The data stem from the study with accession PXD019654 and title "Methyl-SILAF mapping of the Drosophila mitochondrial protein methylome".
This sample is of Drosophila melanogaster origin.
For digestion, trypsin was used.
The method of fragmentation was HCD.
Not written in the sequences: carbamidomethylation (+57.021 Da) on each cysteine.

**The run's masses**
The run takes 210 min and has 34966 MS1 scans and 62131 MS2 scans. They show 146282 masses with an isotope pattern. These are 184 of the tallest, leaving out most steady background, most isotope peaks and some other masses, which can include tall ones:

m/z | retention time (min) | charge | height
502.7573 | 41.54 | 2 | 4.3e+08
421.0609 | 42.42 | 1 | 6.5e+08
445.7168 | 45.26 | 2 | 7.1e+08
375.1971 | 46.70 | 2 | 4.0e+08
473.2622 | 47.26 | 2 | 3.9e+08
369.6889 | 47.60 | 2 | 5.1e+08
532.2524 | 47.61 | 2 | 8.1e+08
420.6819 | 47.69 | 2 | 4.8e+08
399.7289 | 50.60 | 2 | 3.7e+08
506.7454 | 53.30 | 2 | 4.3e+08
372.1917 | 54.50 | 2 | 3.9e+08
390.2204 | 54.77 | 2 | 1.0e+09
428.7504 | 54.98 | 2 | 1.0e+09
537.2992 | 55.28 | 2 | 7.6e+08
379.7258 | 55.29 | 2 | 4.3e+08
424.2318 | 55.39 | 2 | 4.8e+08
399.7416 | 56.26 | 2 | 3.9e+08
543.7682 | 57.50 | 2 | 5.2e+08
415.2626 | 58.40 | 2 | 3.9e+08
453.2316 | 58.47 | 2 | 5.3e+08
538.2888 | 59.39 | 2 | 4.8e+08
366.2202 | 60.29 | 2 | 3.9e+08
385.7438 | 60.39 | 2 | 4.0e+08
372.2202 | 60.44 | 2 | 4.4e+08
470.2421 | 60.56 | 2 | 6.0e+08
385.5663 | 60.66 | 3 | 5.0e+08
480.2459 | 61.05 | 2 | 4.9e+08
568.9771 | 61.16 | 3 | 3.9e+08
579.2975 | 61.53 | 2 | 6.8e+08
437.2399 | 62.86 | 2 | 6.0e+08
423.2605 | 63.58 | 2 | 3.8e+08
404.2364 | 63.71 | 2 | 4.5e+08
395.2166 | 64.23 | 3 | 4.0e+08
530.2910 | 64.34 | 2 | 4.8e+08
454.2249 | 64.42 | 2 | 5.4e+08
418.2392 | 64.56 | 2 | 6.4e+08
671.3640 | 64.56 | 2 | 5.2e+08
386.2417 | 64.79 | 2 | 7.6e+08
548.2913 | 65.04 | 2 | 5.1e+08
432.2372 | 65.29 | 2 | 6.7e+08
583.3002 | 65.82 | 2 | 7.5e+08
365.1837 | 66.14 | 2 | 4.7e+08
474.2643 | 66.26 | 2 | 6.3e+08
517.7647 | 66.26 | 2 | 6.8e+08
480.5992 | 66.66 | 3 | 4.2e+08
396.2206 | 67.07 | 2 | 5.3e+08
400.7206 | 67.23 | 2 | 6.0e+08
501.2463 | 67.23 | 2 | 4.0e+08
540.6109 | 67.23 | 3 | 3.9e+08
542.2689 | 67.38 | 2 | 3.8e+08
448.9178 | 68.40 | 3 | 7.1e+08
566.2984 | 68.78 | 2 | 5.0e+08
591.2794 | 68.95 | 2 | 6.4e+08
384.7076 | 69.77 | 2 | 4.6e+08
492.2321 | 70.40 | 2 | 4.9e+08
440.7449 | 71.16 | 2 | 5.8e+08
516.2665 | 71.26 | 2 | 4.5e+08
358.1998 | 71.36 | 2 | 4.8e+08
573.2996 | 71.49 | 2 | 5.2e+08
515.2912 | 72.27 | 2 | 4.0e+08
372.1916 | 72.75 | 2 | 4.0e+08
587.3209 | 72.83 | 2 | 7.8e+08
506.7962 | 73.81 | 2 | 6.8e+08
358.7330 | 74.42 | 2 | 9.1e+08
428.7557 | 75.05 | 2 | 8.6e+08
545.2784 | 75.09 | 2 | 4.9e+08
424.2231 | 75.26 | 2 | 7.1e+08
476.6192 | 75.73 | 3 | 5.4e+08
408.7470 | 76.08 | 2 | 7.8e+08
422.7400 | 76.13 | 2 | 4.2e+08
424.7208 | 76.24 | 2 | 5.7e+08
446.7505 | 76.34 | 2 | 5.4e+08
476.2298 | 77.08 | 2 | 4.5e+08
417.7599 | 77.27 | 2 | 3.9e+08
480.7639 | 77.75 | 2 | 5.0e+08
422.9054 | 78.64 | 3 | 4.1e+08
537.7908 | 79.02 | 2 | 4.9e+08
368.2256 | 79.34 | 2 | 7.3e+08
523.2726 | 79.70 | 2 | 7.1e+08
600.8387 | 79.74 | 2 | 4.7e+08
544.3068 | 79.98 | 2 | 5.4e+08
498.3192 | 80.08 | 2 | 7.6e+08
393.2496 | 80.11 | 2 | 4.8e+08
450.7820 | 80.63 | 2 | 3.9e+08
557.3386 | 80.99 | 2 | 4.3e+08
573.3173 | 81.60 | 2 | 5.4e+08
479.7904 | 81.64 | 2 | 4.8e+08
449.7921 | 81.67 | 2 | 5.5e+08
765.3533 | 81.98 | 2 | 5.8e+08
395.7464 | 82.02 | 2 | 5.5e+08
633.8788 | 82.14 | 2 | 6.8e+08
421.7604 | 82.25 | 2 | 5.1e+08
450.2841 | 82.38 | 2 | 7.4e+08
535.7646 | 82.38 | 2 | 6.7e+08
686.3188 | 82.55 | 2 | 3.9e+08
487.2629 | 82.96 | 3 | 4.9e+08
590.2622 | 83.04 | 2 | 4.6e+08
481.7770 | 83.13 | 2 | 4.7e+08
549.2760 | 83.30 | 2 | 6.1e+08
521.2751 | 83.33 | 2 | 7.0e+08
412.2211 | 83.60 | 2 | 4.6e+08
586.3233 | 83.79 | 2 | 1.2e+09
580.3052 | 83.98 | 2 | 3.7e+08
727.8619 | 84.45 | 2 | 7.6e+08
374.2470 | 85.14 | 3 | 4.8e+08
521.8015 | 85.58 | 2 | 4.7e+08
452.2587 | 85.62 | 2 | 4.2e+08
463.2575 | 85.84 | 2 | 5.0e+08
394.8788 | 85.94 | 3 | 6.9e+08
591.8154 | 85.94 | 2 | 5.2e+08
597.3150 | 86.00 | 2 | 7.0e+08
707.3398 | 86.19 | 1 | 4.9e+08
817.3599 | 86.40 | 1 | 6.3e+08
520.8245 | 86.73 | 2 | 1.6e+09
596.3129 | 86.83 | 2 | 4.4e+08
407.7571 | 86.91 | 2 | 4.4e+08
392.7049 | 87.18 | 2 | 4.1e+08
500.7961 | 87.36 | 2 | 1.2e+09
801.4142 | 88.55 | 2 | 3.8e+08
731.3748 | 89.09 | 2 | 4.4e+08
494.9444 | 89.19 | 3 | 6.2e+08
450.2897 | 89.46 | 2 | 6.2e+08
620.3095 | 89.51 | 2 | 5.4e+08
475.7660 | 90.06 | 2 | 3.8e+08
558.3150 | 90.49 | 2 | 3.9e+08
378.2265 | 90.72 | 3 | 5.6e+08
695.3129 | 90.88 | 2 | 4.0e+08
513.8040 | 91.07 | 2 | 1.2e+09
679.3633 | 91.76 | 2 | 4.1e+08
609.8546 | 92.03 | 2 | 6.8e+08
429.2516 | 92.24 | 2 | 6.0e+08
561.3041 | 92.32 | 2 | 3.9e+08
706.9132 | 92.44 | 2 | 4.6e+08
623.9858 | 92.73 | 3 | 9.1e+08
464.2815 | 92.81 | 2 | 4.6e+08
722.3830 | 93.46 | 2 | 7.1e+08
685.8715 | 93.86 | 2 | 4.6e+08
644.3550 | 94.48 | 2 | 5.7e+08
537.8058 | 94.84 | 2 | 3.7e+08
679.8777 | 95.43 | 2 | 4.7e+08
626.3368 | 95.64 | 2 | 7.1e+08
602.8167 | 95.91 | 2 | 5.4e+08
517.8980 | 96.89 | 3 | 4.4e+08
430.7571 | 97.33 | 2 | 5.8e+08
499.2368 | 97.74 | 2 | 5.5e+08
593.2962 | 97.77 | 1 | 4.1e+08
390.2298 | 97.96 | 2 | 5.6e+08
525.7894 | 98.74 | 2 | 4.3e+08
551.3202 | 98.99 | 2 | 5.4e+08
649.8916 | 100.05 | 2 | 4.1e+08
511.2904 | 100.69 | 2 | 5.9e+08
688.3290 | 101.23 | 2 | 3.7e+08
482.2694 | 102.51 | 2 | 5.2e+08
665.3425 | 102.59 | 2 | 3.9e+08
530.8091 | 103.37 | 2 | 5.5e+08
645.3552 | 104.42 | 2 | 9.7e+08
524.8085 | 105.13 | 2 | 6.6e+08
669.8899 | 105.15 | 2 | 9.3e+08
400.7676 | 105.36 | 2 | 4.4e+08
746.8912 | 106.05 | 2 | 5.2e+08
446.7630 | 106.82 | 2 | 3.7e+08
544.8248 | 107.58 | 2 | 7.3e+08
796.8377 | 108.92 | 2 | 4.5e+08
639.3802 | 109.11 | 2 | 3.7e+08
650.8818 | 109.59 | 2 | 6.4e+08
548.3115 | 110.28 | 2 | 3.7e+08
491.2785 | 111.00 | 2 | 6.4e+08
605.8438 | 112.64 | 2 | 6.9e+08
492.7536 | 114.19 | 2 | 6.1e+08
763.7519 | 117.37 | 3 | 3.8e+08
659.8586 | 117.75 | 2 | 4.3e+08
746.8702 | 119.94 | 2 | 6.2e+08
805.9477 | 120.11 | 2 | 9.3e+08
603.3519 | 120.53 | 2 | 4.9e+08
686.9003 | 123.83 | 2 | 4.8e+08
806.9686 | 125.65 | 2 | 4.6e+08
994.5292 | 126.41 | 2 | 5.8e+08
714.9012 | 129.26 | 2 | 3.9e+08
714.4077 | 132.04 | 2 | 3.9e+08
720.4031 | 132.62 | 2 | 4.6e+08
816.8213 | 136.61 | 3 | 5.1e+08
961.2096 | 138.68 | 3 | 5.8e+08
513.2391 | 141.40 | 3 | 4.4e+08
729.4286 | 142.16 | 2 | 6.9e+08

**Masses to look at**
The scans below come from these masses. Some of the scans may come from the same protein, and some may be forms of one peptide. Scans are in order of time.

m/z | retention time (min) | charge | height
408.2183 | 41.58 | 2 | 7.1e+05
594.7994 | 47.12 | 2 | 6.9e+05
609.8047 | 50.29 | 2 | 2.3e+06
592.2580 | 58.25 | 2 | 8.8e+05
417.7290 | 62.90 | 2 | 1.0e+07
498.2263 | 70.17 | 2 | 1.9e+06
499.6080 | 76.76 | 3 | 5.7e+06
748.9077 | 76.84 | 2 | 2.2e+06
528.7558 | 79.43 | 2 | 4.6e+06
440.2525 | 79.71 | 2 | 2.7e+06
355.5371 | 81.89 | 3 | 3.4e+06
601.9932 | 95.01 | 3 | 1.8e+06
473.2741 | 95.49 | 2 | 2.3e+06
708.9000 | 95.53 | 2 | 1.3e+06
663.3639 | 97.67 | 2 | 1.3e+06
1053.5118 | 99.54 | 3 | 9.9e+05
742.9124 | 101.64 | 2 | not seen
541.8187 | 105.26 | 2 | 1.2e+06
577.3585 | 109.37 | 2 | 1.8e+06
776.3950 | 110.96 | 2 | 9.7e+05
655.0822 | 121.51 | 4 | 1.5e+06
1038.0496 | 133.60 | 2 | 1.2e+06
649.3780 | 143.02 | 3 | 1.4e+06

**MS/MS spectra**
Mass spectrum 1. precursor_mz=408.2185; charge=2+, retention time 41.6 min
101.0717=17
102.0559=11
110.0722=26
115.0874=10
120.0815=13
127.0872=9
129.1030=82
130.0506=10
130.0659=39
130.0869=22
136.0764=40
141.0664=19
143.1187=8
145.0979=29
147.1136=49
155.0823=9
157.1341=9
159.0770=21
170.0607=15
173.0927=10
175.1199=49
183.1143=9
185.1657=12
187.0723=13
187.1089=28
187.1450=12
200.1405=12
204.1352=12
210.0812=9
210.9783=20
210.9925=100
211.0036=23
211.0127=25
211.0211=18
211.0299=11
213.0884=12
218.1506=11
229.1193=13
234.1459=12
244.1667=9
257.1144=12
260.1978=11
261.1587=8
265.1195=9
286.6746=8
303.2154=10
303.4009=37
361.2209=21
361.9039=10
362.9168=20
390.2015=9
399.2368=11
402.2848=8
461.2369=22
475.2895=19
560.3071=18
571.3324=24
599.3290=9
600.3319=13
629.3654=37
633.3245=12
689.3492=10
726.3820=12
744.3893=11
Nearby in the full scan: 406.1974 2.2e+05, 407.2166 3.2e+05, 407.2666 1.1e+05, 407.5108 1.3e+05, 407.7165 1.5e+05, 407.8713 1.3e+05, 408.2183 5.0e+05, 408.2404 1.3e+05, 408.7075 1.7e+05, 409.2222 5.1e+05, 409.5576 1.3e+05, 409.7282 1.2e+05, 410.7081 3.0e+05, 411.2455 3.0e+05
Peptide: ADGPSQIK
ID confidence: 99%
Protein: CD109 antigen (Tep2, Q9NFV7)
Peak annotations:
| m/z | ion |
|---|---|
| 147.11 | y1 +K |
| 260.20 | y2 +I |
| 475.29 | y4 +SQ |
| 286.67 | y5^2 +P |
| 629.37 | y6 +G |
| 744.39 | y7 +D |
| 187.07 | b2 +AD |
| 129.10 | y1-H2O |
| 130.09 | y1-NH3 |
| 726.38 | y7-H2O |
| 159.08 | a2 |
| 101.07 | immonium Q |

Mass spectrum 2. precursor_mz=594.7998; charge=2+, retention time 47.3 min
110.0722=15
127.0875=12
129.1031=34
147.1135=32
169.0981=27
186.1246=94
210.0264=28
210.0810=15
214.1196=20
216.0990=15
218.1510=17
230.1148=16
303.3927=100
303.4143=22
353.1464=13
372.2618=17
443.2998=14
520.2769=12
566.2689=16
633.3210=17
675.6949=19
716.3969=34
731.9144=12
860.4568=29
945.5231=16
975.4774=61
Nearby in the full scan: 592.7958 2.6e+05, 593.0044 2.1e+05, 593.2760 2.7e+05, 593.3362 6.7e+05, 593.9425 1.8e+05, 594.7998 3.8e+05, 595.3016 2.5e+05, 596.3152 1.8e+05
Peptide: NVDGSPVTNSAK
ID confidence: 99%
Protein: CD109 antigen (Tep2, Q9NFV7)
Peak annotations:
| m/z | ion |
|---|---|
| 147.11 | y1 +K |
| 218.15 | y2 +A |
| 520.28 | y5 +TNS |
| 716.40 | y7 +PV |
| 860.46 | y9 +GS |
| 975.48 | y10 +D |
| 214.12 | b2 +NV |
| 129.10 | y1-H2O |
| 186.12 | a2 |
| 216.10 | int(TN) |

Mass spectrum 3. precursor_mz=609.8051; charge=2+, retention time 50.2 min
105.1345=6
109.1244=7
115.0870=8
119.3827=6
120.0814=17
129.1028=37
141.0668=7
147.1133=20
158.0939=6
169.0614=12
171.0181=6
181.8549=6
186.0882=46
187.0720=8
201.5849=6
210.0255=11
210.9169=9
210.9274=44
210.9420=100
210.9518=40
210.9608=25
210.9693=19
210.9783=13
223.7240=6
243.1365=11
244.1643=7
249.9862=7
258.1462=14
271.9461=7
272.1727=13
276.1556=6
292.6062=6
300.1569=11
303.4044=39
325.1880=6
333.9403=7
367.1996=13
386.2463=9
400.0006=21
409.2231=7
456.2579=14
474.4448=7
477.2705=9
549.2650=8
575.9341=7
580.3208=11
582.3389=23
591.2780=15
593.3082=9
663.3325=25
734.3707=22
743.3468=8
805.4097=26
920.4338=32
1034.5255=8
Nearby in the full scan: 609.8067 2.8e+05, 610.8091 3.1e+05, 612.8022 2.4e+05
Peptide: ANLDAAGETGTAK
ID confidence: 99%
Protein: Fas-associated factor (Faf2, O77047)
Peak annotations:
| m/z | ion |
|---|---|
| 147.11 | y1 +K |
| 477.27 | y5 |
| 663.33 | y7 +GE |
| 734.37 | y8 +A |
| 805.41 | y9 +A |
| 920.43 | y10 +D |
| 186.09 | b2 +AN |
| 129.10 | y1-H2O |
| 169.06 | b2-NH3 |
| 158.09 | a2 |
| 300.16 | int(LDA) |

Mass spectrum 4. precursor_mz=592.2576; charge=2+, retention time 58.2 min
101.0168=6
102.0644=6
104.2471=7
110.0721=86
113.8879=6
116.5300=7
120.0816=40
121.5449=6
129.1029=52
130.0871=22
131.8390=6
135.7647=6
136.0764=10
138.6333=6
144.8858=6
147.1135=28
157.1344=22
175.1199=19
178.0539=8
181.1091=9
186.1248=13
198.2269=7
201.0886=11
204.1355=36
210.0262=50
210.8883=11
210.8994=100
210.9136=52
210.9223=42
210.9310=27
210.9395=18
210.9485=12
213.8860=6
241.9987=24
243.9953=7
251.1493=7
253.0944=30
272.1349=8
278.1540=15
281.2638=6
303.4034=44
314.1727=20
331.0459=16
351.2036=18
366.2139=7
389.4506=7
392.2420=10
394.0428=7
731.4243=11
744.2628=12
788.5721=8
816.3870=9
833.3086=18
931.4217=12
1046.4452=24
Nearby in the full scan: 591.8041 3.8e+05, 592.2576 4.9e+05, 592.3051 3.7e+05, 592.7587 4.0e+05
Peptide: HDDGSYSAFGK
ID confidence: 99%
Protein: CD109 antigen (Tep2, Q9NFV7)
Peak annotations:
| m/z | ion |
|---|---|
| 147.11 | y1 +K |
| 204.14 | y2 +G |
| 351.20 | y3 +F |
| 816.39 | y8 |
| 931.42 | y9 +D |
| 1046.45 | y10 +D |
| 253.09 | b2 +HD |
| 833.31 | b8 |
| 129.10 | y1-H2O |
| 130.09 | y1-NH3 |
| 186.12 | y2-H2O |
| 744.26 | b7-H2O |
| 110.07 | immonium H |
| 120.08 | immonium F |
| 136.08 | immonium Y |

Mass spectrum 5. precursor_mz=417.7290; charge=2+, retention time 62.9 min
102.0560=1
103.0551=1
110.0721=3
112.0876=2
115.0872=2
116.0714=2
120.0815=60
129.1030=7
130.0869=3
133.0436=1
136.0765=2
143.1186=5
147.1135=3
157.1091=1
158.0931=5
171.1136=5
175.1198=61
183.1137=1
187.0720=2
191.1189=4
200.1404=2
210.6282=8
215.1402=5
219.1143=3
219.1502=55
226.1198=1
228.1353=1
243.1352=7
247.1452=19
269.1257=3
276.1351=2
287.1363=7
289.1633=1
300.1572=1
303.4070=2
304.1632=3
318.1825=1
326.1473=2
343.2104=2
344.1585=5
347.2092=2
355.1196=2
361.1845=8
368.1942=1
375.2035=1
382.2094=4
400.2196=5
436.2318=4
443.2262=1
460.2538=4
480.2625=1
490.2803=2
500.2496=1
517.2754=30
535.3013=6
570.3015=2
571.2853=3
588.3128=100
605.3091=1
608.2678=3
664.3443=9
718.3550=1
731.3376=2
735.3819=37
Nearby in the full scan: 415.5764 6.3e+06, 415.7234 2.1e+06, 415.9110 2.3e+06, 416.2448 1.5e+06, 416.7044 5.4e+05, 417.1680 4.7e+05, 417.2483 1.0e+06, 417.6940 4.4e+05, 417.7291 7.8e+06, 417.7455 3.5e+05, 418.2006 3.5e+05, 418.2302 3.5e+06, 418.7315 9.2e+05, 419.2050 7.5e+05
Peptide: VAFVENR
ID confidence: 35%
Next best: VAEVFNR [25%]; anything else [40%]
Peak annotations for the first candidate:
| m/z | ion |
|---|---|
| 175.12 | y1 +R |
| 289.16 | y2 +N |
| 517.28 | y4 +VE |
| 664.34 | y5 +F |
| 735.38 | y6 +A |
| 368.19 | y6^2 |
| 171.11 | b2 +VA |
| 318.18 | b3 +F |
| 157.11 | y1-H2O |
| 158.09 | y1-NH3 |
| 500.25 | y4-NH3 |
| 718.36 | y6-NH3 |
| 143.12 | a2 |
| 191.12 | int(AF-CO) |
| 219.11 | int(AF) |
| 219.15 | int(FV-CO) |
| 247.15 | int(FV) |
| 102.06 | immonium E |
| 112.09 | immonium R-NH3 |
| 120.08 | immonium F |

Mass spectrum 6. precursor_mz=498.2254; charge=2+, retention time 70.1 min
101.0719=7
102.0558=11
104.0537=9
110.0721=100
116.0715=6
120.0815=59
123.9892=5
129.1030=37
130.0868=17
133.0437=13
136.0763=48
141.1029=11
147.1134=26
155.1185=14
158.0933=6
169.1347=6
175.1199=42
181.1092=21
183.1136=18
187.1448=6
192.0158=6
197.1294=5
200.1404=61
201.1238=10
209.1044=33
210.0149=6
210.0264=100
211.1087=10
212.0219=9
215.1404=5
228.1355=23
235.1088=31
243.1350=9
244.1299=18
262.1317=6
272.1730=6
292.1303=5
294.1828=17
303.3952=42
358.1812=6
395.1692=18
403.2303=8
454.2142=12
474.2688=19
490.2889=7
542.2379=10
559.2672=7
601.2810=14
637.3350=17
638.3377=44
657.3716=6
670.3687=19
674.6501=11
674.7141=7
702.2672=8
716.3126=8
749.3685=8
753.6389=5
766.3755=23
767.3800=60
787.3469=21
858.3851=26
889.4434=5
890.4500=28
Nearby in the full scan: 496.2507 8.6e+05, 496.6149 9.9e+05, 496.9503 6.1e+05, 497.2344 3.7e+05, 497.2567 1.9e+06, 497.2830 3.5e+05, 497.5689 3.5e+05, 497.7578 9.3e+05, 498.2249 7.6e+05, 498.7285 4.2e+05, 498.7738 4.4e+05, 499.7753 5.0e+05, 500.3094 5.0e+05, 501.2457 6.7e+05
Peptide: HAADFCFK
ID confidence: 99%
Protein: Sorbitol dehydrogenase (Sord2, O96299)
Peak annotations:
| m/z | ion |
|---|---|
| 147.11 | y1 +K |
| 294.18 | y2 +F |
| 454.21 | y3 +C |
| 601.28 | y4 +F |
| 716.31 | y5 +D |
| 787.35 | y6 +A |
| 858.39 | y7 +A |
| 209.10 | b2 +HA |
| 395.17 | b4 +AD |
| 542.24 | b5 +F |
| 702.27 | b6 +C |
| 129.10 | y1-H2O |
| 130.09 | y1-NH3 |
| 262.13 | b3-H2O |
| 181.11 | a2 |
| 110.07 | immonium H |
| 120.08 | immonium F |
| 133.04 | immonium C(cam) |
Probably mixed in: NLEYAVER, 2+, precursor 497.26. Ions: y1 175.12, b2 228.14, y3 403.23, y4 474.27, y5 637.34, y6 766.38

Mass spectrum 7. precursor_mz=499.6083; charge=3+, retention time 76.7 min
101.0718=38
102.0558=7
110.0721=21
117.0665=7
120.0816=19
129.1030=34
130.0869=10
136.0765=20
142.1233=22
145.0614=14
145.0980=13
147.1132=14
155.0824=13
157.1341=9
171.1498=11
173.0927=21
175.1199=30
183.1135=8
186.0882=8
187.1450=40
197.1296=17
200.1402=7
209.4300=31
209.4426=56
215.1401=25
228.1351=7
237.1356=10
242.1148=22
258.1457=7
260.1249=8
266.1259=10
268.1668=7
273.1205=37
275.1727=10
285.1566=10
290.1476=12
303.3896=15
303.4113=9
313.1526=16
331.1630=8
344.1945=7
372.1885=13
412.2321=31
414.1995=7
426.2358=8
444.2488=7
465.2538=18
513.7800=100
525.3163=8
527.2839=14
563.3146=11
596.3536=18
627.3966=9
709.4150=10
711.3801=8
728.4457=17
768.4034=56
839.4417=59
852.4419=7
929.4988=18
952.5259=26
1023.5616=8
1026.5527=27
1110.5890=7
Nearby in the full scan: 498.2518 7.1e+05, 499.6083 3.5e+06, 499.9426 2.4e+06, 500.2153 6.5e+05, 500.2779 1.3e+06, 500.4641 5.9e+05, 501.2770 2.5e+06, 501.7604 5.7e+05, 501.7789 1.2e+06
Peptide: ITATSALAGDAIHQK
ID confidence: 99%
Protein: CD109 antigen (Tep2, Q9NFV7)
Peak annotations:
| m/z | ion |
|---|---|
| 147.11 | y1 +K |
| 275.17 | y2 +Q |
| 412.23 | y3 +H |
| 525.32 | y4 +I |
| 596.35 | y5 +A |
| 711.38 | y6 +D |
| 768.40 | y7 +G |
| 839.44 | y8 +A |
| 952.53 | y9 +L |
| 1023.56 | y10 +A |
| 1110.59 | y11 +S |
| 215.14 | b2 +IT |
| 129.10 | y1-H2O |
| 130.09 | y1-NH3 |
| 258.15 | y2-NH3 |
| 197.13 | b2-H2O |
| 268.17 | b3-H2O |
| 527.28 | b6-H2O |
| 187.15 | a2 |
| 242.11 | int(ATS-H2O) |
| 260.12 | int(ATS) |
| 331.16 | int(ATSA) |
| 101.07 | immonium Q |
| 110.07 | immonium H |

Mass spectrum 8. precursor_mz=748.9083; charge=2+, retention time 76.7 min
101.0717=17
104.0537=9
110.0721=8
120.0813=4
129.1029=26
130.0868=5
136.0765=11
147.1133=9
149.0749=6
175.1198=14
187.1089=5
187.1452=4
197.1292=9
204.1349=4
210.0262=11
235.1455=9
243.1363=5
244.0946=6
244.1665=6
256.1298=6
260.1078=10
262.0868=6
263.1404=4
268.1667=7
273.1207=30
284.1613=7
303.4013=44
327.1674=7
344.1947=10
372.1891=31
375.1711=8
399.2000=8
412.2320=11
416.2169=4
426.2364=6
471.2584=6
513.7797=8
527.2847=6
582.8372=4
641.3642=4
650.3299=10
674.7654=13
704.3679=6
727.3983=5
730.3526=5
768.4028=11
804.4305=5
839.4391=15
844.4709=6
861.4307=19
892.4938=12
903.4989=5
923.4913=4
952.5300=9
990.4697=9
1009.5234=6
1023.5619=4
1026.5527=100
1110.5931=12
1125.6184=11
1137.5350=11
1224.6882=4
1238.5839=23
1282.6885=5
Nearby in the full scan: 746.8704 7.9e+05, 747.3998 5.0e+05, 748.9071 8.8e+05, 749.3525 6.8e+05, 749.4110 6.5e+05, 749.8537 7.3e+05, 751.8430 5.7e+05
The same neutral mass as scan 7, at another charge and at about the same time. The peaks in common include scan 7's y1, y3, y7, y8, y9, y10 and y11.
Peptide: ITATSALAGDAIHQK
ID confidence: 99%
Protein: CD109 antigen (Tep2, Q9NFV7)
Peak annotations:
| m/z | ion |
|---|---|
| 147.11 | y1 +K |
| 412.23 | y3 +HQ |
| 768.40 | y7 |
| 839.44 | y8 +A |
| 952.53 | y9 +L |
| 1023.56 | y10 +A |
| 1110.59 | y11 +S |
| 1282.69 | y13 +AT |
| 129.10 | y1-H2O |
| 130.09 | y1-NH3 |
| 197.13 | b2-H2O |
| 268.17 | b3-H2O |
| 527.28 | b6-H2O |
| 187.15 | a2 |
| 101.07 | immonium Q |
| 110.07 | immonium H |
Probably mixed in: MQTFENPPTYNR, 2+, precursor 749.35. Ions: y1 175.12, b2 260.11, y5 650.33, y7 861.43, y8 990.47, y9 1137.54, y10 1238.58

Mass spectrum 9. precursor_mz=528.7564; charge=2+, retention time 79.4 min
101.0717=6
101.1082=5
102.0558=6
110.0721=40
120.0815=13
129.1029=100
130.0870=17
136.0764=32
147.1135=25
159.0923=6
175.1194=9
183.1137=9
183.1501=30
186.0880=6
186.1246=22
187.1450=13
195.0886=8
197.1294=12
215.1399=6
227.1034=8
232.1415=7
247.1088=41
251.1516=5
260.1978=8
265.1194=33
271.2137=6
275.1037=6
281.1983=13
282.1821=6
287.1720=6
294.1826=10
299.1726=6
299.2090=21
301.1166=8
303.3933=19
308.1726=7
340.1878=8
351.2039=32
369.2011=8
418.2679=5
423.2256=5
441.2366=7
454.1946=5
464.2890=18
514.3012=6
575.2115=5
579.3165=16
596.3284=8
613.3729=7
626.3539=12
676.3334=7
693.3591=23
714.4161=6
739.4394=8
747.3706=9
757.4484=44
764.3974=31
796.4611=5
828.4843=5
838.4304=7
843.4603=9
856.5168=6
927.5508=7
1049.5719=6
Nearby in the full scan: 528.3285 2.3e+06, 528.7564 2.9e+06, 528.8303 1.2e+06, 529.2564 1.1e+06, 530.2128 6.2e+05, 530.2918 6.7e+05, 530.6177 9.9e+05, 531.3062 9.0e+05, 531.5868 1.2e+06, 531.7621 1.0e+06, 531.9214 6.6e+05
Peptide: EYANDIGFK
ID confidence: 99%
Protein: Small ribosomal subunit protein uS14 (RpS29, Q9VH69)
Peak annotations:
| m/z | ion |
|---|---|
| 147.11 | y1 +K |
| 294.18 | y2 +F |
| 351.20 | y3 +G |
| 464.29 | y4 +I |
| 579.32 | y5 +D |
| 693.36 | y6 +N |
| 764.40 | y7 +A |
| 129.10 | y1-H2O |
| 130.09 | y1-NH3 |
| 676.33 | y6-NH3 |
| 747.37 | y7-NH3 |
| 275.10 | b2-H2O |
| 575.21 | b5-H2O |
| 102.06 | a1 |
| 265.12 | a2 |
| 301.12 | int(AND) |
| 101.11 | immonium K |
| 120.08 | immonium F |
| 136.08 | immonium Y |

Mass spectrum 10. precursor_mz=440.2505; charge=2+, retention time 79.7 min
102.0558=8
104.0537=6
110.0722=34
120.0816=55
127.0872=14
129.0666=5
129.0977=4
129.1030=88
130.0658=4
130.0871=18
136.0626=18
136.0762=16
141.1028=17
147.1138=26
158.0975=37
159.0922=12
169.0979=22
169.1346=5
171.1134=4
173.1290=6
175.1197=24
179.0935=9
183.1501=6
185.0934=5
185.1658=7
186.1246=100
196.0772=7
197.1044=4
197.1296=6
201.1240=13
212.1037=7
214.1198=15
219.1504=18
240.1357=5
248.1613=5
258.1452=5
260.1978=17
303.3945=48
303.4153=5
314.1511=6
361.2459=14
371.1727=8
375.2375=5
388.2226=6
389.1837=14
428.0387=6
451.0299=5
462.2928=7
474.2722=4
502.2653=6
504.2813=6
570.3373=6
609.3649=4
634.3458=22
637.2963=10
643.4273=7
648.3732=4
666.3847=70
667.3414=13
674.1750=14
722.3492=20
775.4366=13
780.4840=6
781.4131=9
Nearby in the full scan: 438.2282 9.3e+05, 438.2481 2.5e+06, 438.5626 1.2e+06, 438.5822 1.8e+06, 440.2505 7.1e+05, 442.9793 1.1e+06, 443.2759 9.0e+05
Peptide: NVGFTTLK
ID confidence: 99%
Protein: CD109 antigen (Tep2, Q9NFV7)
Peak annotations:
| m/z | ion |
|---|---|
| 147.11 | y1 +K |
| 260.20 | y2 +L |
| 361.25 | y3 +T |
| 462.29 | y4 +T |
| 609.36 | y5 +F |
| 666.38 | y6 +G |
| 214.12 | b2 +NV |
| 129.10 | y1-H2O |
| 130.09 | y1-NH3 |
| 648.37 | y6-H2O |
| 186.12 | a2 |
| 120.08 | immonium F |

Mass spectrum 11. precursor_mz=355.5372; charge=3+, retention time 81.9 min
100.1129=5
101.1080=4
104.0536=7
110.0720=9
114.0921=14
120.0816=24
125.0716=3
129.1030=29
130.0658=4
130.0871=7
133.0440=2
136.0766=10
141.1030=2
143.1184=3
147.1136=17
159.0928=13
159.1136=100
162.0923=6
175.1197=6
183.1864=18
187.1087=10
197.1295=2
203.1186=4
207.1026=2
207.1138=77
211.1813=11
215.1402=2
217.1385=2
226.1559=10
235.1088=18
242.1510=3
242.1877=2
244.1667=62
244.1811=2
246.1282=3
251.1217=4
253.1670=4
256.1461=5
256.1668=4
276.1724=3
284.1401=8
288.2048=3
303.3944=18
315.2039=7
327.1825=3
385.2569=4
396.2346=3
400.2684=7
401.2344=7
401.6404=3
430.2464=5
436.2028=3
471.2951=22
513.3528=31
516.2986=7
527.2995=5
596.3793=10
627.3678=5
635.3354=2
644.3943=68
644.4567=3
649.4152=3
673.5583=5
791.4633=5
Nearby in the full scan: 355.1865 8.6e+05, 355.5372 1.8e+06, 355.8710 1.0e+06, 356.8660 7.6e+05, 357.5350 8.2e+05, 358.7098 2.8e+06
Peptide: SVSFMIRPK
ID confidence: 99%
Protein: CD109 antigen (Tep2, Q9NFV7)
Peak annotations:
| m/z | ion |
|---|---|
| 147.11 | y1 +K |
| 244.17 | y2 +P |
| 400.27 | y3 +R |
| 513.35 | y4 +I |
| 644.39 | y5 +M |
| 791.46 | y6 +F |
| 396.23 | y6^2 |
| 187.11 | b2 +SV |
| 129.10 | y1-H2O |
| 130.09 | y1-NH3 |
| 226.16 | y2-H2O |
| 627.37 | y5-NH3 |
| 159.11 | a2 |
| 207.11 | int(SF-CO) |
| 235.11 | int(SF) |
| 401.23 | int(MIR) |
| 101.11 | immonium K |
| 104.05 | immonium M |
| 120.08 | immonium F |

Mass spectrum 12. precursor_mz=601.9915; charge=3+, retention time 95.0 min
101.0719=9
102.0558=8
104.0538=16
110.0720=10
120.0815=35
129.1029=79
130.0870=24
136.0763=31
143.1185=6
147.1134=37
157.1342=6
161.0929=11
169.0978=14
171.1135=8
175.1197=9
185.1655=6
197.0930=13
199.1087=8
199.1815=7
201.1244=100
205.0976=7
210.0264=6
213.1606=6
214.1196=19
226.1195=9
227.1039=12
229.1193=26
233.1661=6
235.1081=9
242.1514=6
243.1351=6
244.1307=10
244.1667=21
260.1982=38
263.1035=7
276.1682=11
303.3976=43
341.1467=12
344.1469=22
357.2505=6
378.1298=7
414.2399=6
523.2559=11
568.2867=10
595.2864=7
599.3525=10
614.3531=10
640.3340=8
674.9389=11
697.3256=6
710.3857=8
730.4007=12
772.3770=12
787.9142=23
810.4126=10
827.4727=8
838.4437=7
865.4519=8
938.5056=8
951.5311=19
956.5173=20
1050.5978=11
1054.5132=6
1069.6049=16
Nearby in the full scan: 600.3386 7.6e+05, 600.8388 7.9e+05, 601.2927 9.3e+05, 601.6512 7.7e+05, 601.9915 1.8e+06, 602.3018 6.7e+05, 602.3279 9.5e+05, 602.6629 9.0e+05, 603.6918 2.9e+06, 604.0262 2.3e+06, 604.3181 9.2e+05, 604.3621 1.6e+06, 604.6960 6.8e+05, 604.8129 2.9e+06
Peptide: VNPENSLVLQTHDLPK
ID confidence: 90%
Protein: CD109 antigen (Tep2, Q9NFV7)
Peak annotations:
| m/z | ion |
|---|---|
| 147.11 | y1 +K |
| 244.17 | y2 +P |
| 357.25 | y3 +L |
| 710.39 | y6 +THD |
| 838.44 | y7 +Q |
| 951.53 | y8 +L |
| 1050.60 | y9 +V |
| 214.12 | b2 +VN |
| 129.10 | y1-H2O |
| 130.09 | y1-NH3 |
| 197.09 | b2-NH3 |
| 101.07 | immonium Q |
| 102.06 | immonium E |
| 110.07 | immonium H |

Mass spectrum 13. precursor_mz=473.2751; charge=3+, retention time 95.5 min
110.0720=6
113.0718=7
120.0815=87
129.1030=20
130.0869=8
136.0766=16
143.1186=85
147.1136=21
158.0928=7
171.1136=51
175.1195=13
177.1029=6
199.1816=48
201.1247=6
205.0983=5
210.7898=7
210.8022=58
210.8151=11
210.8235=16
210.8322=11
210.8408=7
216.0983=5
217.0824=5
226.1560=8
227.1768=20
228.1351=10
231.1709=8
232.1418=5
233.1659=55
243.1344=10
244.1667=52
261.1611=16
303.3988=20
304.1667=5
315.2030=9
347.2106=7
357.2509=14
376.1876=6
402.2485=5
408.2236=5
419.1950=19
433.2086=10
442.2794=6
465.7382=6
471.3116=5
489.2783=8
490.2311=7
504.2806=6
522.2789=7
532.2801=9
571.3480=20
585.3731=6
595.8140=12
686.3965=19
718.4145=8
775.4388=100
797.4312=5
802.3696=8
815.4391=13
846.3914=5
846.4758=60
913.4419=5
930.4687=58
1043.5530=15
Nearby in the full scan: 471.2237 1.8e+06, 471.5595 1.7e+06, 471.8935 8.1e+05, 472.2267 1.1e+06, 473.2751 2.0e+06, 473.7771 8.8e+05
Peptide: ILFLDENTRPAK at M+1
ID confidence: 90%
Protein: CD109 antigen (Tep2, Q9NFV7)
Peak annotations:
| m/z | ion |
|---|---|
| 147.11 | y1 +K |
| 315.20 | y3 +PA |
| 686.40 | y6 +NTR |
| 815.44 | y7 +E |
| 408.22 | y7^2 |
| 930.47 | y8 +D |
| 465.74 | y8^2 |
| 1043.55 | y9 +L |
| 522.28 | y9^2 |
| 595.81 | y10^2 +F |
| 227.18 | b2 +IL |
| 129.10 | y1-H2O |
| 130.09 | y1-NH3 |
| 201.12 | y2-NH3 |
| 797.43 | y7-H2O |
| 913.44 | y8-NH3 |
| 199.18 | a2 |
| 376.19 | int(FLD) |
| 120.08 | immonium F |

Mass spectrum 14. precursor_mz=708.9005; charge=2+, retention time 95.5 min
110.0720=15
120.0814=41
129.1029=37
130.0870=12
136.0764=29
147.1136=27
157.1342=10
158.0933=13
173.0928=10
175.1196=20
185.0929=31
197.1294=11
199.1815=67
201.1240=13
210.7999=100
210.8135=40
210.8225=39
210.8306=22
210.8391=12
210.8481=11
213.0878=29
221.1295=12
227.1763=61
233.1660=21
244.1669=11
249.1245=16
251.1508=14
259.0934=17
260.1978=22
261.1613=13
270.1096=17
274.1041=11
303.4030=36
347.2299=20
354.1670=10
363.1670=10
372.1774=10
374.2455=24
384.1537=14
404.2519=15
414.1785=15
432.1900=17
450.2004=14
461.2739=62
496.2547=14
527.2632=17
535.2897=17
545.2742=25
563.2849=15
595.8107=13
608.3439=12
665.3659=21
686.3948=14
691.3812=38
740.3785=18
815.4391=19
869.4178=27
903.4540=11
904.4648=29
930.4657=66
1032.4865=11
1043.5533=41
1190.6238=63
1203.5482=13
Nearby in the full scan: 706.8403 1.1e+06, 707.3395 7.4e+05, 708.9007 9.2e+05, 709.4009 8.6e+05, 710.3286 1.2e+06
Peptide: ILFLDENTRPAK
ID confidence: 99%
Protein: CD109 antigen (Tep2, Q9NFV7)
Peak annotations:
| m/z | ion |
|---|---|
| 147.11 | y1 +K |
| 686.39 | y6 |
| 815.44 | y7 +E |
| 930.47 | y8 +D |
| 1043.55 | y9 +L |
| 1190.62 | y10 +F |
| 595.81 | y10^2 |
| 227.18 | b2 +IL |
| 374.25 | b3 +F |
| 129.10 | y1-H2O |
| 130.09 | y1-NH3 |
| 201.12 | y2-NH3 |
| 199.18 | a2 |
| 120.08 | immonium F |

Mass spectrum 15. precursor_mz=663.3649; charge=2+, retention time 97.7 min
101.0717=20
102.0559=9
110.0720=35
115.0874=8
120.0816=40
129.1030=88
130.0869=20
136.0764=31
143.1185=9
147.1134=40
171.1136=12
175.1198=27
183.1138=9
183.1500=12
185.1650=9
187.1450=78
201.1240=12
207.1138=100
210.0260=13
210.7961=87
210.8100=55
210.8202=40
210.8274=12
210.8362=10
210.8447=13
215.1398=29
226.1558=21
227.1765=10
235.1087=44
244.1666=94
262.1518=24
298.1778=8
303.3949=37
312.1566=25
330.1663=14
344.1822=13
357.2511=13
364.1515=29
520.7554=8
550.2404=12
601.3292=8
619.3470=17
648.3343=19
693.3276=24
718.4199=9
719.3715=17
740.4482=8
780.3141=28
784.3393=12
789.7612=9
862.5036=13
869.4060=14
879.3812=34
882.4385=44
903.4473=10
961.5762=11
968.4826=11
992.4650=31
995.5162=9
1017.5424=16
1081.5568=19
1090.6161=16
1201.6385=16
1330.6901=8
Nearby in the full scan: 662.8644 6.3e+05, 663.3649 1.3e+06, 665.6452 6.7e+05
Peptide: SFEVDKYVLPK at M+1
ID confidence: 99%
Protein: CD109 antigen (Tep2, Q9NFV7)
Peak annotations:
| m/z | ion |
|---|---|
| 147.11 | y1 +K |
| 244.17 | y2 +P |
| 357.25 | y3 +L |
| 862.50 | y7 |
| 961.58 | y8 +V |
| 1090.62 | y9 +E |
| 619.35 | y10^2 +F |
| 235.11 | b2 +SF |
| 364.15 | b3 +E |
| 869.41 | b7 |
| 968.48 | b8 +V |
| 1081.56 | b9 +L |
| 129.10 | y1-H2O |
| 130.09 | y1-NH3 |
| 226.16 | y2-H2O |
| 207.11 | a2 |
| 102.06 | immonium E |
| 120.08 | immonium F |
| 136.08 | immonium Y |

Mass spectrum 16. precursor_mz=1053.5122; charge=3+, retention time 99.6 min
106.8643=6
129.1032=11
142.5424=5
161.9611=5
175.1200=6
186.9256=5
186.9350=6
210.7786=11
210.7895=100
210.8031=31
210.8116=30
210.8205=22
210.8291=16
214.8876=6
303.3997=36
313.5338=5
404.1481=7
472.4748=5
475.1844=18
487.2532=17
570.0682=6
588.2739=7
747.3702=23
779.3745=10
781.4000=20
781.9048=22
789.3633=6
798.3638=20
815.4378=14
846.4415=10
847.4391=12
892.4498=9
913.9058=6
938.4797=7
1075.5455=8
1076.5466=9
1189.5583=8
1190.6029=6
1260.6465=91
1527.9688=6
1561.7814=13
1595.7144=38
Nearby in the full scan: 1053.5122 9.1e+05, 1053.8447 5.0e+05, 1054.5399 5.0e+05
Peptide: unknown

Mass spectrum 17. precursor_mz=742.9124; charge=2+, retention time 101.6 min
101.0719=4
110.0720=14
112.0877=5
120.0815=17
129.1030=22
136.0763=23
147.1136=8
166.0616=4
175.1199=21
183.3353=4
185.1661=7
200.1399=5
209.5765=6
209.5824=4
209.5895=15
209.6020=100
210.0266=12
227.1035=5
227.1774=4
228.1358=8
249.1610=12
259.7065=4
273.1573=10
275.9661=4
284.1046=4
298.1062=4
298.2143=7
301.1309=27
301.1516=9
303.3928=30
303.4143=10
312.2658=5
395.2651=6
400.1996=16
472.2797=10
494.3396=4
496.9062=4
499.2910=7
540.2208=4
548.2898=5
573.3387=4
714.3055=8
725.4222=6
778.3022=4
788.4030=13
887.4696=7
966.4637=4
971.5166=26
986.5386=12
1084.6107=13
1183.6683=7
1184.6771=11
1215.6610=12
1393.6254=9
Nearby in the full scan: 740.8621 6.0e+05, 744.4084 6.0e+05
Peptide: SGGVVVVVGMGAPEVK
ID confidence: 90%
Protein: Sorbitol dehydrogenase (Sord2, O96299)
Peak annotations:
| m/z | ion |
|---|---|
| 147.11 | y1 +K |
| 472.28 | y4 +PEV |
| 788.40 | y8 |
| 887.47 | y9 +V |
| 986.54 | y10 +V |
| 1184.68 | y12 +VV |
| 301.15 | b4 |
| 499.29 | b6 +VV |
| 129.10 | y1-H2O |
| 273.16 | a4 |

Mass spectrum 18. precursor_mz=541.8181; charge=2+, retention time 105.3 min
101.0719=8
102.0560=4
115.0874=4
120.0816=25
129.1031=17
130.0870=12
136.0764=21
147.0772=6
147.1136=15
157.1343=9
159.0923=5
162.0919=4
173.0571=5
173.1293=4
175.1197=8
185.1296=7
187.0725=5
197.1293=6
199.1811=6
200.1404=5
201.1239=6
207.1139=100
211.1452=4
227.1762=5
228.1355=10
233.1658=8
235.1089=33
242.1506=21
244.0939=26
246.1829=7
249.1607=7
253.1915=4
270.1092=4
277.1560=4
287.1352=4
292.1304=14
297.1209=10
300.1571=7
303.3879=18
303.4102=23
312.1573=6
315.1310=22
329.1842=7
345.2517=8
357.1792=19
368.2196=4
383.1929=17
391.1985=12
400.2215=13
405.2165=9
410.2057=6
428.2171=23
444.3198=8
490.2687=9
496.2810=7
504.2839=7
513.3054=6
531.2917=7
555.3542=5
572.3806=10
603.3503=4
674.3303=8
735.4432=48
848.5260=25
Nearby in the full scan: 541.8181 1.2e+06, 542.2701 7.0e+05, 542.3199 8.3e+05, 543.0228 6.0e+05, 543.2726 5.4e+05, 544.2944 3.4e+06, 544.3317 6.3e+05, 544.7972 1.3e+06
Peptide: SFIYQVVVK
ID confidence: 99%
Protein: CD109 antigen (Tep2, Q9NFV7)
Peak annotations:
| m/z | ion |
|---|---|
| 147.11 | y1 +K |
| 246.18 | y2 +V |
| 345.25 | y3 +V |
| 444.32 | y4 +V |
| 572.38 | y5 +Q |
| 735.44 | y6 +Y |
| 848.53 | y7 +I |
| 235.11 | b2 +SF |
| 129.10 | y1-H2O |
| 130.09 | y1-NH3 |
| 555.35 | y5-NH3 |
| 207.11 | a2 |
| 200.14 | int(QV-CO) |
| 228.14 | int(QV) |
| 249.16 | int(IY-CO) |
| 277.16 | int(IY) |
| 292.13 | int(YQ) |
| 391.20 | int(YQV) |
| 405.22 | int(IYQ) |
| 490.27 | int(YQVV) |
| 504.28 | int(IYQV) |
| 101.07 | immonium Q |
| 120.08 | immonium F |
| 136.08 | immonium Y |

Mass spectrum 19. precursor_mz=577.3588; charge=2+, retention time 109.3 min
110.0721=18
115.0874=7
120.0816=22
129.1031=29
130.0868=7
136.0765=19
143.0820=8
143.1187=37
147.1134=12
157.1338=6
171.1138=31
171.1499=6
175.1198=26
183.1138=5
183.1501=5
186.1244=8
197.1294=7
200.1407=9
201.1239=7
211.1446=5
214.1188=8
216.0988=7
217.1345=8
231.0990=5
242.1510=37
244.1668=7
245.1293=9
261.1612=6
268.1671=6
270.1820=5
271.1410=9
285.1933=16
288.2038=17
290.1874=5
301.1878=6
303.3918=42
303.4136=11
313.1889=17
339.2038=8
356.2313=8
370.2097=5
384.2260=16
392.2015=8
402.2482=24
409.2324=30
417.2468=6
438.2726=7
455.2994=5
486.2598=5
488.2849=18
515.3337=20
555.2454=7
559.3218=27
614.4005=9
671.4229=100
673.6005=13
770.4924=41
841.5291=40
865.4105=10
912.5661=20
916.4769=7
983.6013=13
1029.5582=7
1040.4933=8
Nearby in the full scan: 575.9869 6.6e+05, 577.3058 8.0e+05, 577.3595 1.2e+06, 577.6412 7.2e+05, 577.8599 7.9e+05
Peptide: GLAAAVGVLGVAR
ID confidence: 99%
Protein: GEO09656p1 (Dmel\CG31360, Q8MZ28)
Peak annotations:
| m/z | ion |
|---|---|
| 175.12 | y1 +R |
| 402.25 | y4 +GVA |
| 515.33 | y5 +L |
| 614.40 | y6 +V |
| 671.42 | y7 +G |
| 770.49 | y8 +V |
| 841.53 | y9 +A |
| 912.57 | y10 +A |
| 983.60 | y11 +A |
| 171.11 | b2 +GL |
| 242.15 | b3 +A |
| 313.19 | b4 +A |
| 384.23 | b5 +A |
| 143.12 | a2 |
| 285.19 | a4 |
| 356.23 | a5 |
| 115.09 | int(AA-CO) |
| 143.08 | int(AA) |
| 214.12 | int(AAA) |
| 270.18 | int(GVL) |

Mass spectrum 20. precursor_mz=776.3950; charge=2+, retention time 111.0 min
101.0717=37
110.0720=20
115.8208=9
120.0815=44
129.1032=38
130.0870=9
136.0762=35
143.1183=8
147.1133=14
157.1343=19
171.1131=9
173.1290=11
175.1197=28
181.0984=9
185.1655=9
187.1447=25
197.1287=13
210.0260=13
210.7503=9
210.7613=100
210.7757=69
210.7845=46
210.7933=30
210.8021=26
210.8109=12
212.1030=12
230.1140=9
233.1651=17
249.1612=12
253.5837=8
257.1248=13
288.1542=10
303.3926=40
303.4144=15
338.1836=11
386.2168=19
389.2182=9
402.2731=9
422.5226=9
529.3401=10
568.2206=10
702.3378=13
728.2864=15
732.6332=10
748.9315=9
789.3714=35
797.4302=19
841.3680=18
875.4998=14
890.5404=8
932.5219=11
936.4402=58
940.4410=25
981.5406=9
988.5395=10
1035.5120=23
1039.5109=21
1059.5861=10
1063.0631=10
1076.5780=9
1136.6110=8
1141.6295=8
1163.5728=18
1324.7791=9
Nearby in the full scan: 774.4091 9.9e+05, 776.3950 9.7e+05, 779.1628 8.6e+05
Peptide: FLQQVFSANMPGGR
ID confidence: 99%
Protein: Fas-associated factor (Faf2, O77047)
Peak annotations:
| m/z | ion |
|---|---|
| 175.12 | y1 +R |
| 386.22 | y4 +PGG |
| 702.34 | y7 +ANM |
| 789.37 | y8 +S |
| 936.44 | y9 +F |
| 1163.57 | y11 +QV |
| 389.22 | b3 +FLQ |
| 233.17 | a2 |
| 212.10 | int(PGG) |
| 101.07 | immonium Q |
| 120.08 | immonium F |

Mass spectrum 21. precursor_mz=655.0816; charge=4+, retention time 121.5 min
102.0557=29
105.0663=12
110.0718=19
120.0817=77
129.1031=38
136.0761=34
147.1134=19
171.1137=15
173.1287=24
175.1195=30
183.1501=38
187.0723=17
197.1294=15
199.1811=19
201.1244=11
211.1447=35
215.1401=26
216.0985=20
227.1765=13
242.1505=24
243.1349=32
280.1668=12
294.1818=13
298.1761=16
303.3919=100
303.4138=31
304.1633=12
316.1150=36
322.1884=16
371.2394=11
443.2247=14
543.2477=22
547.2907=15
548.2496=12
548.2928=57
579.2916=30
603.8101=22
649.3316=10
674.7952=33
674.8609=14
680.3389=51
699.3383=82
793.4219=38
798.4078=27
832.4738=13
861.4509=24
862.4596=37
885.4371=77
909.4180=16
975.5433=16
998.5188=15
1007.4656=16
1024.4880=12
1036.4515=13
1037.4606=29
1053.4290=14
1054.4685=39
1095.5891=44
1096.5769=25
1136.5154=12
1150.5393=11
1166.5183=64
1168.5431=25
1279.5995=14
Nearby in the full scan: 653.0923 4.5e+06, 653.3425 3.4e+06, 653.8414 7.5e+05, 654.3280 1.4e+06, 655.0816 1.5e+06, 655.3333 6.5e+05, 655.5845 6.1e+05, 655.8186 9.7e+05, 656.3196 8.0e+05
Peptide: LPDHVSMEEGALLEPLSVGVHACR at M+1
ID confidence: 99%
Protein: Sorbitol dehydrogenase (Sord2, O96299)
Peak annotations:
| m/z | ion |
|---|---|
| 175.12 | y1 +R |
| 543.25 | y4 +HAC |
| 699.34 | y6 +GV |
| 798.41 | y7 +V |
| 885.44 | y8 +S |
| 443.22 | y8^2 |
| 998.52 | y9 +L |
| 548.29 | y10^2 +P |
| 211.14 | b2 +LP |
| 649.33 | b6 |
| 909.42 | b8 +ME |
| 548.25 | b10^2 +EG |
| 1166.52 | b11 +A |
| 1279.60 | b12 +L |
| 603.81 | y11-H2O^2 |
| 183.15 | a2 |
| 298.18 | a3 |
| 242.15 | int(GAL) |
| 316.12 | int(EEG) |
| 102.06 | immonium E |
| 110.07 | immonium H |

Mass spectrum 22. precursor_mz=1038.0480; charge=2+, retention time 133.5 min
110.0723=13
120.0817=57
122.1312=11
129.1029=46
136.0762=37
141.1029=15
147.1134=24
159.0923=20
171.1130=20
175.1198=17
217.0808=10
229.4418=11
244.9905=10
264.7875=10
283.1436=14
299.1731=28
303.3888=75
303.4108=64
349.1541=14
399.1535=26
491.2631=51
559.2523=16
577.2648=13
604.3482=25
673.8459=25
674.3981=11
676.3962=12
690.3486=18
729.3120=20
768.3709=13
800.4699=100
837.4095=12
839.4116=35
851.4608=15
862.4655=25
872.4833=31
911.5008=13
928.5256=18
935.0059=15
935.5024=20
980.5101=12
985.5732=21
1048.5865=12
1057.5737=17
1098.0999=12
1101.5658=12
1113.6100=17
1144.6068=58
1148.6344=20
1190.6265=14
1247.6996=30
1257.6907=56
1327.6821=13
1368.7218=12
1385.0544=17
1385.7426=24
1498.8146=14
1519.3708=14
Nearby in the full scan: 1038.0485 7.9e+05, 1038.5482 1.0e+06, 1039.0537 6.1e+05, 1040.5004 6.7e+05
Peptide: GVFSGELQLSEQPVLGTWK
ID confidence: 99%
Protein: CD109 antigen (Tep2, Q9NFV7)
Peak annotations:
| m/z | ion |
|---|---|
| 147.11 | y1 +K |
| 491.26 | y4 +GTW |
| 604.35 | y5 +L |
| 800.47 | y7 +PV |
| 928.53 | y8 +Q |
| 1057.57 | y9 +E |
| 1144.61 | y10 +S |
| 1257.69 | y11 +L |
| 1385.74 | y12 +Q |
| 577.26 | b6 |
| 690.35 | b7 +L |
| 911.50 | y8-NH3 |
| 1368.72 | y12-NH3 |
| 559.25 | b6-H2O |
| 129.10 | a2 |
| 171.11 | int(LG) |
| 217.08 | int(SE) |
| 120.08 | immonium F |
| 159.09 | immonium W |

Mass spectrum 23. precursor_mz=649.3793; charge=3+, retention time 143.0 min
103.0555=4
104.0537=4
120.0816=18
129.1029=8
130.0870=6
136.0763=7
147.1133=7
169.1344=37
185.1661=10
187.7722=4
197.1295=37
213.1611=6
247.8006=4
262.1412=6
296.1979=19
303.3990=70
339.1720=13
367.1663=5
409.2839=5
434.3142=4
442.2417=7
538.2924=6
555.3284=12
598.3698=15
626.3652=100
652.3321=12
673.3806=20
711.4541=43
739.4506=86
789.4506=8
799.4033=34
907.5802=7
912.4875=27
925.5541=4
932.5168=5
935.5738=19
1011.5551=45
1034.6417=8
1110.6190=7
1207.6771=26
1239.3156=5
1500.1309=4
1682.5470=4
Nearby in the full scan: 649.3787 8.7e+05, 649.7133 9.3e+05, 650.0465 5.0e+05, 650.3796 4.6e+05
Peptide: RGEVIAIPVVIFNYLDK
ID confidence: 99%
Protein: CD109 antigen (Tep2, Q9NFV7)
Peak annotations:
| m/z | ion |
|---|---|
| 147.11 | y1 +K |
| 262.14 | y2 +D |
| 538.29 | y4 +YL |
| 652.33 | y5 +N |
| 799.40 | y6 +F |
| 912.49 | y7 +I |
| 1011.56 | y8 +V |
| 1110.62 | y9 +V |
| 1207.68 | y10 +P |
| 442.24 | b4 |
| 555.33 | b5 +I |
| 626.37 | b6 +A |
| 739.45 | b7 +I |
| 935.57 | b9 +PV |
| 1034.64 | b10 +V |
| 129.10 | y1-H2O |
| 130.09 | y1-NH3 |
| 598.37 | a6 |
| 711.45 | a7 |
| 907.58 | a9 |
| 169.13 | int(PV-CO) |
| 185.17 | int(VI-CO) |
| 197.13 | int(PV) |
| 213.16 | int(VI) |
| 296.20 | int(PVV) |
| 409.28 | int(IPVV) |
| 120.08 | immonium F |
| 136.08 | immonium Y |

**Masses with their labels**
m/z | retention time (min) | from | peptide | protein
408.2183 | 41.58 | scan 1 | ADGPSQIK | Tep2
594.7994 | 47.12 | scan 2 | NVDGSPVTNSAK | Tep2
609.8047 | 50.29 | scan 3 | ANLDAAGETGTAK | Faf2
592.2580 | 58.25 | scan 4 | HDDGSYSAFGK | Tep2
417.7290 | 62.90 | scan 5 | VAFVENR (only a guess) | -
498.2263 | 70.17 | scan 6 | HAADFCFK | Sord2
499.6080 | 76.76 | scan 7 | ITATSALAGDAIHQK | Tep2
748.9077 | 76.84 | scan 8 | ITATSALAGDAIHQK | Tep2
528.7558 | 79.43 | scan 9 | EYANDIGFK | RpS29
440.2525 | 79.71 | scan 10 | NVGFTTLK | Tep2
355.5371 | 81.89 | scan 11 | SVSFMIRPK | Tep2
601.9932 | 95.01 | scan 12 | VNPENSLVLQTHDLPK | Tep2
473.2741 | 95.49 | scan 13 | ILFLDENTRPAK at M+1 | Tep2
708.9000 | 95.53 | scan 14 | ILFLDENTRPAK | Tep2
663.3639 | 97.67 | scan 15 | SFEVDKYVLPK at M+1 | Tep2
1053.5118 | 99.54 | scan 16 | unassigned | -
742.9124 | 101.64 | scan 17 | SGGVVVVVGMGAPEVK | Sord2
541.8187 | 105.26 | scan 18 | SFIYQVVVK | Tep2
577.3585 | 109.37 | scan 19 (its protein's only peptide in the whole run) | GLAAAVGVLGVAR | GEO09656p1 (Q8MZ28) (rests on one peptide)
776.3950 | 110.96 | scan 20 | FLQQVFSANMPGGR | Faf2
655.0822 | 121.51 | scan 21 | LPDHVSMEEGALLEPLSVGVHACR at M+1 | Sord2
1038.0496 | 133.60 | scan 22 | GVFSGELQLSEQPVLGTWK | Tep2
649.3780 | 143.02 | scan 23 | RGEVIAIPVVIFNYLDK | Tep2

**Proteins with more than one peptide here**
- Scans 1, 2, 4, 7, 8, 10, 11, 12, 13, 14, 15, 18, 22 and 23: 12 peptides of CD109 antigen (Tep2, Q9NFV7). These scans cover residues 46-53, 135-146, 174-192, 206-216, 346-366, 758-774, 821-852, 971-981 and 1225-1240 of its 1420 residues.
- Scans 3 and 20: 2 peptides of Fas-associated factor (Faf2, O77047). These scans cover residues 74-87 and 427-439 of its 464 residues.
- Scans 6, 17 and 21: 3 peptides of Sorbitol dehydrogenase (Sord2, O96299). These scans cover residues 131-162 and 263-278 of its 360 residues.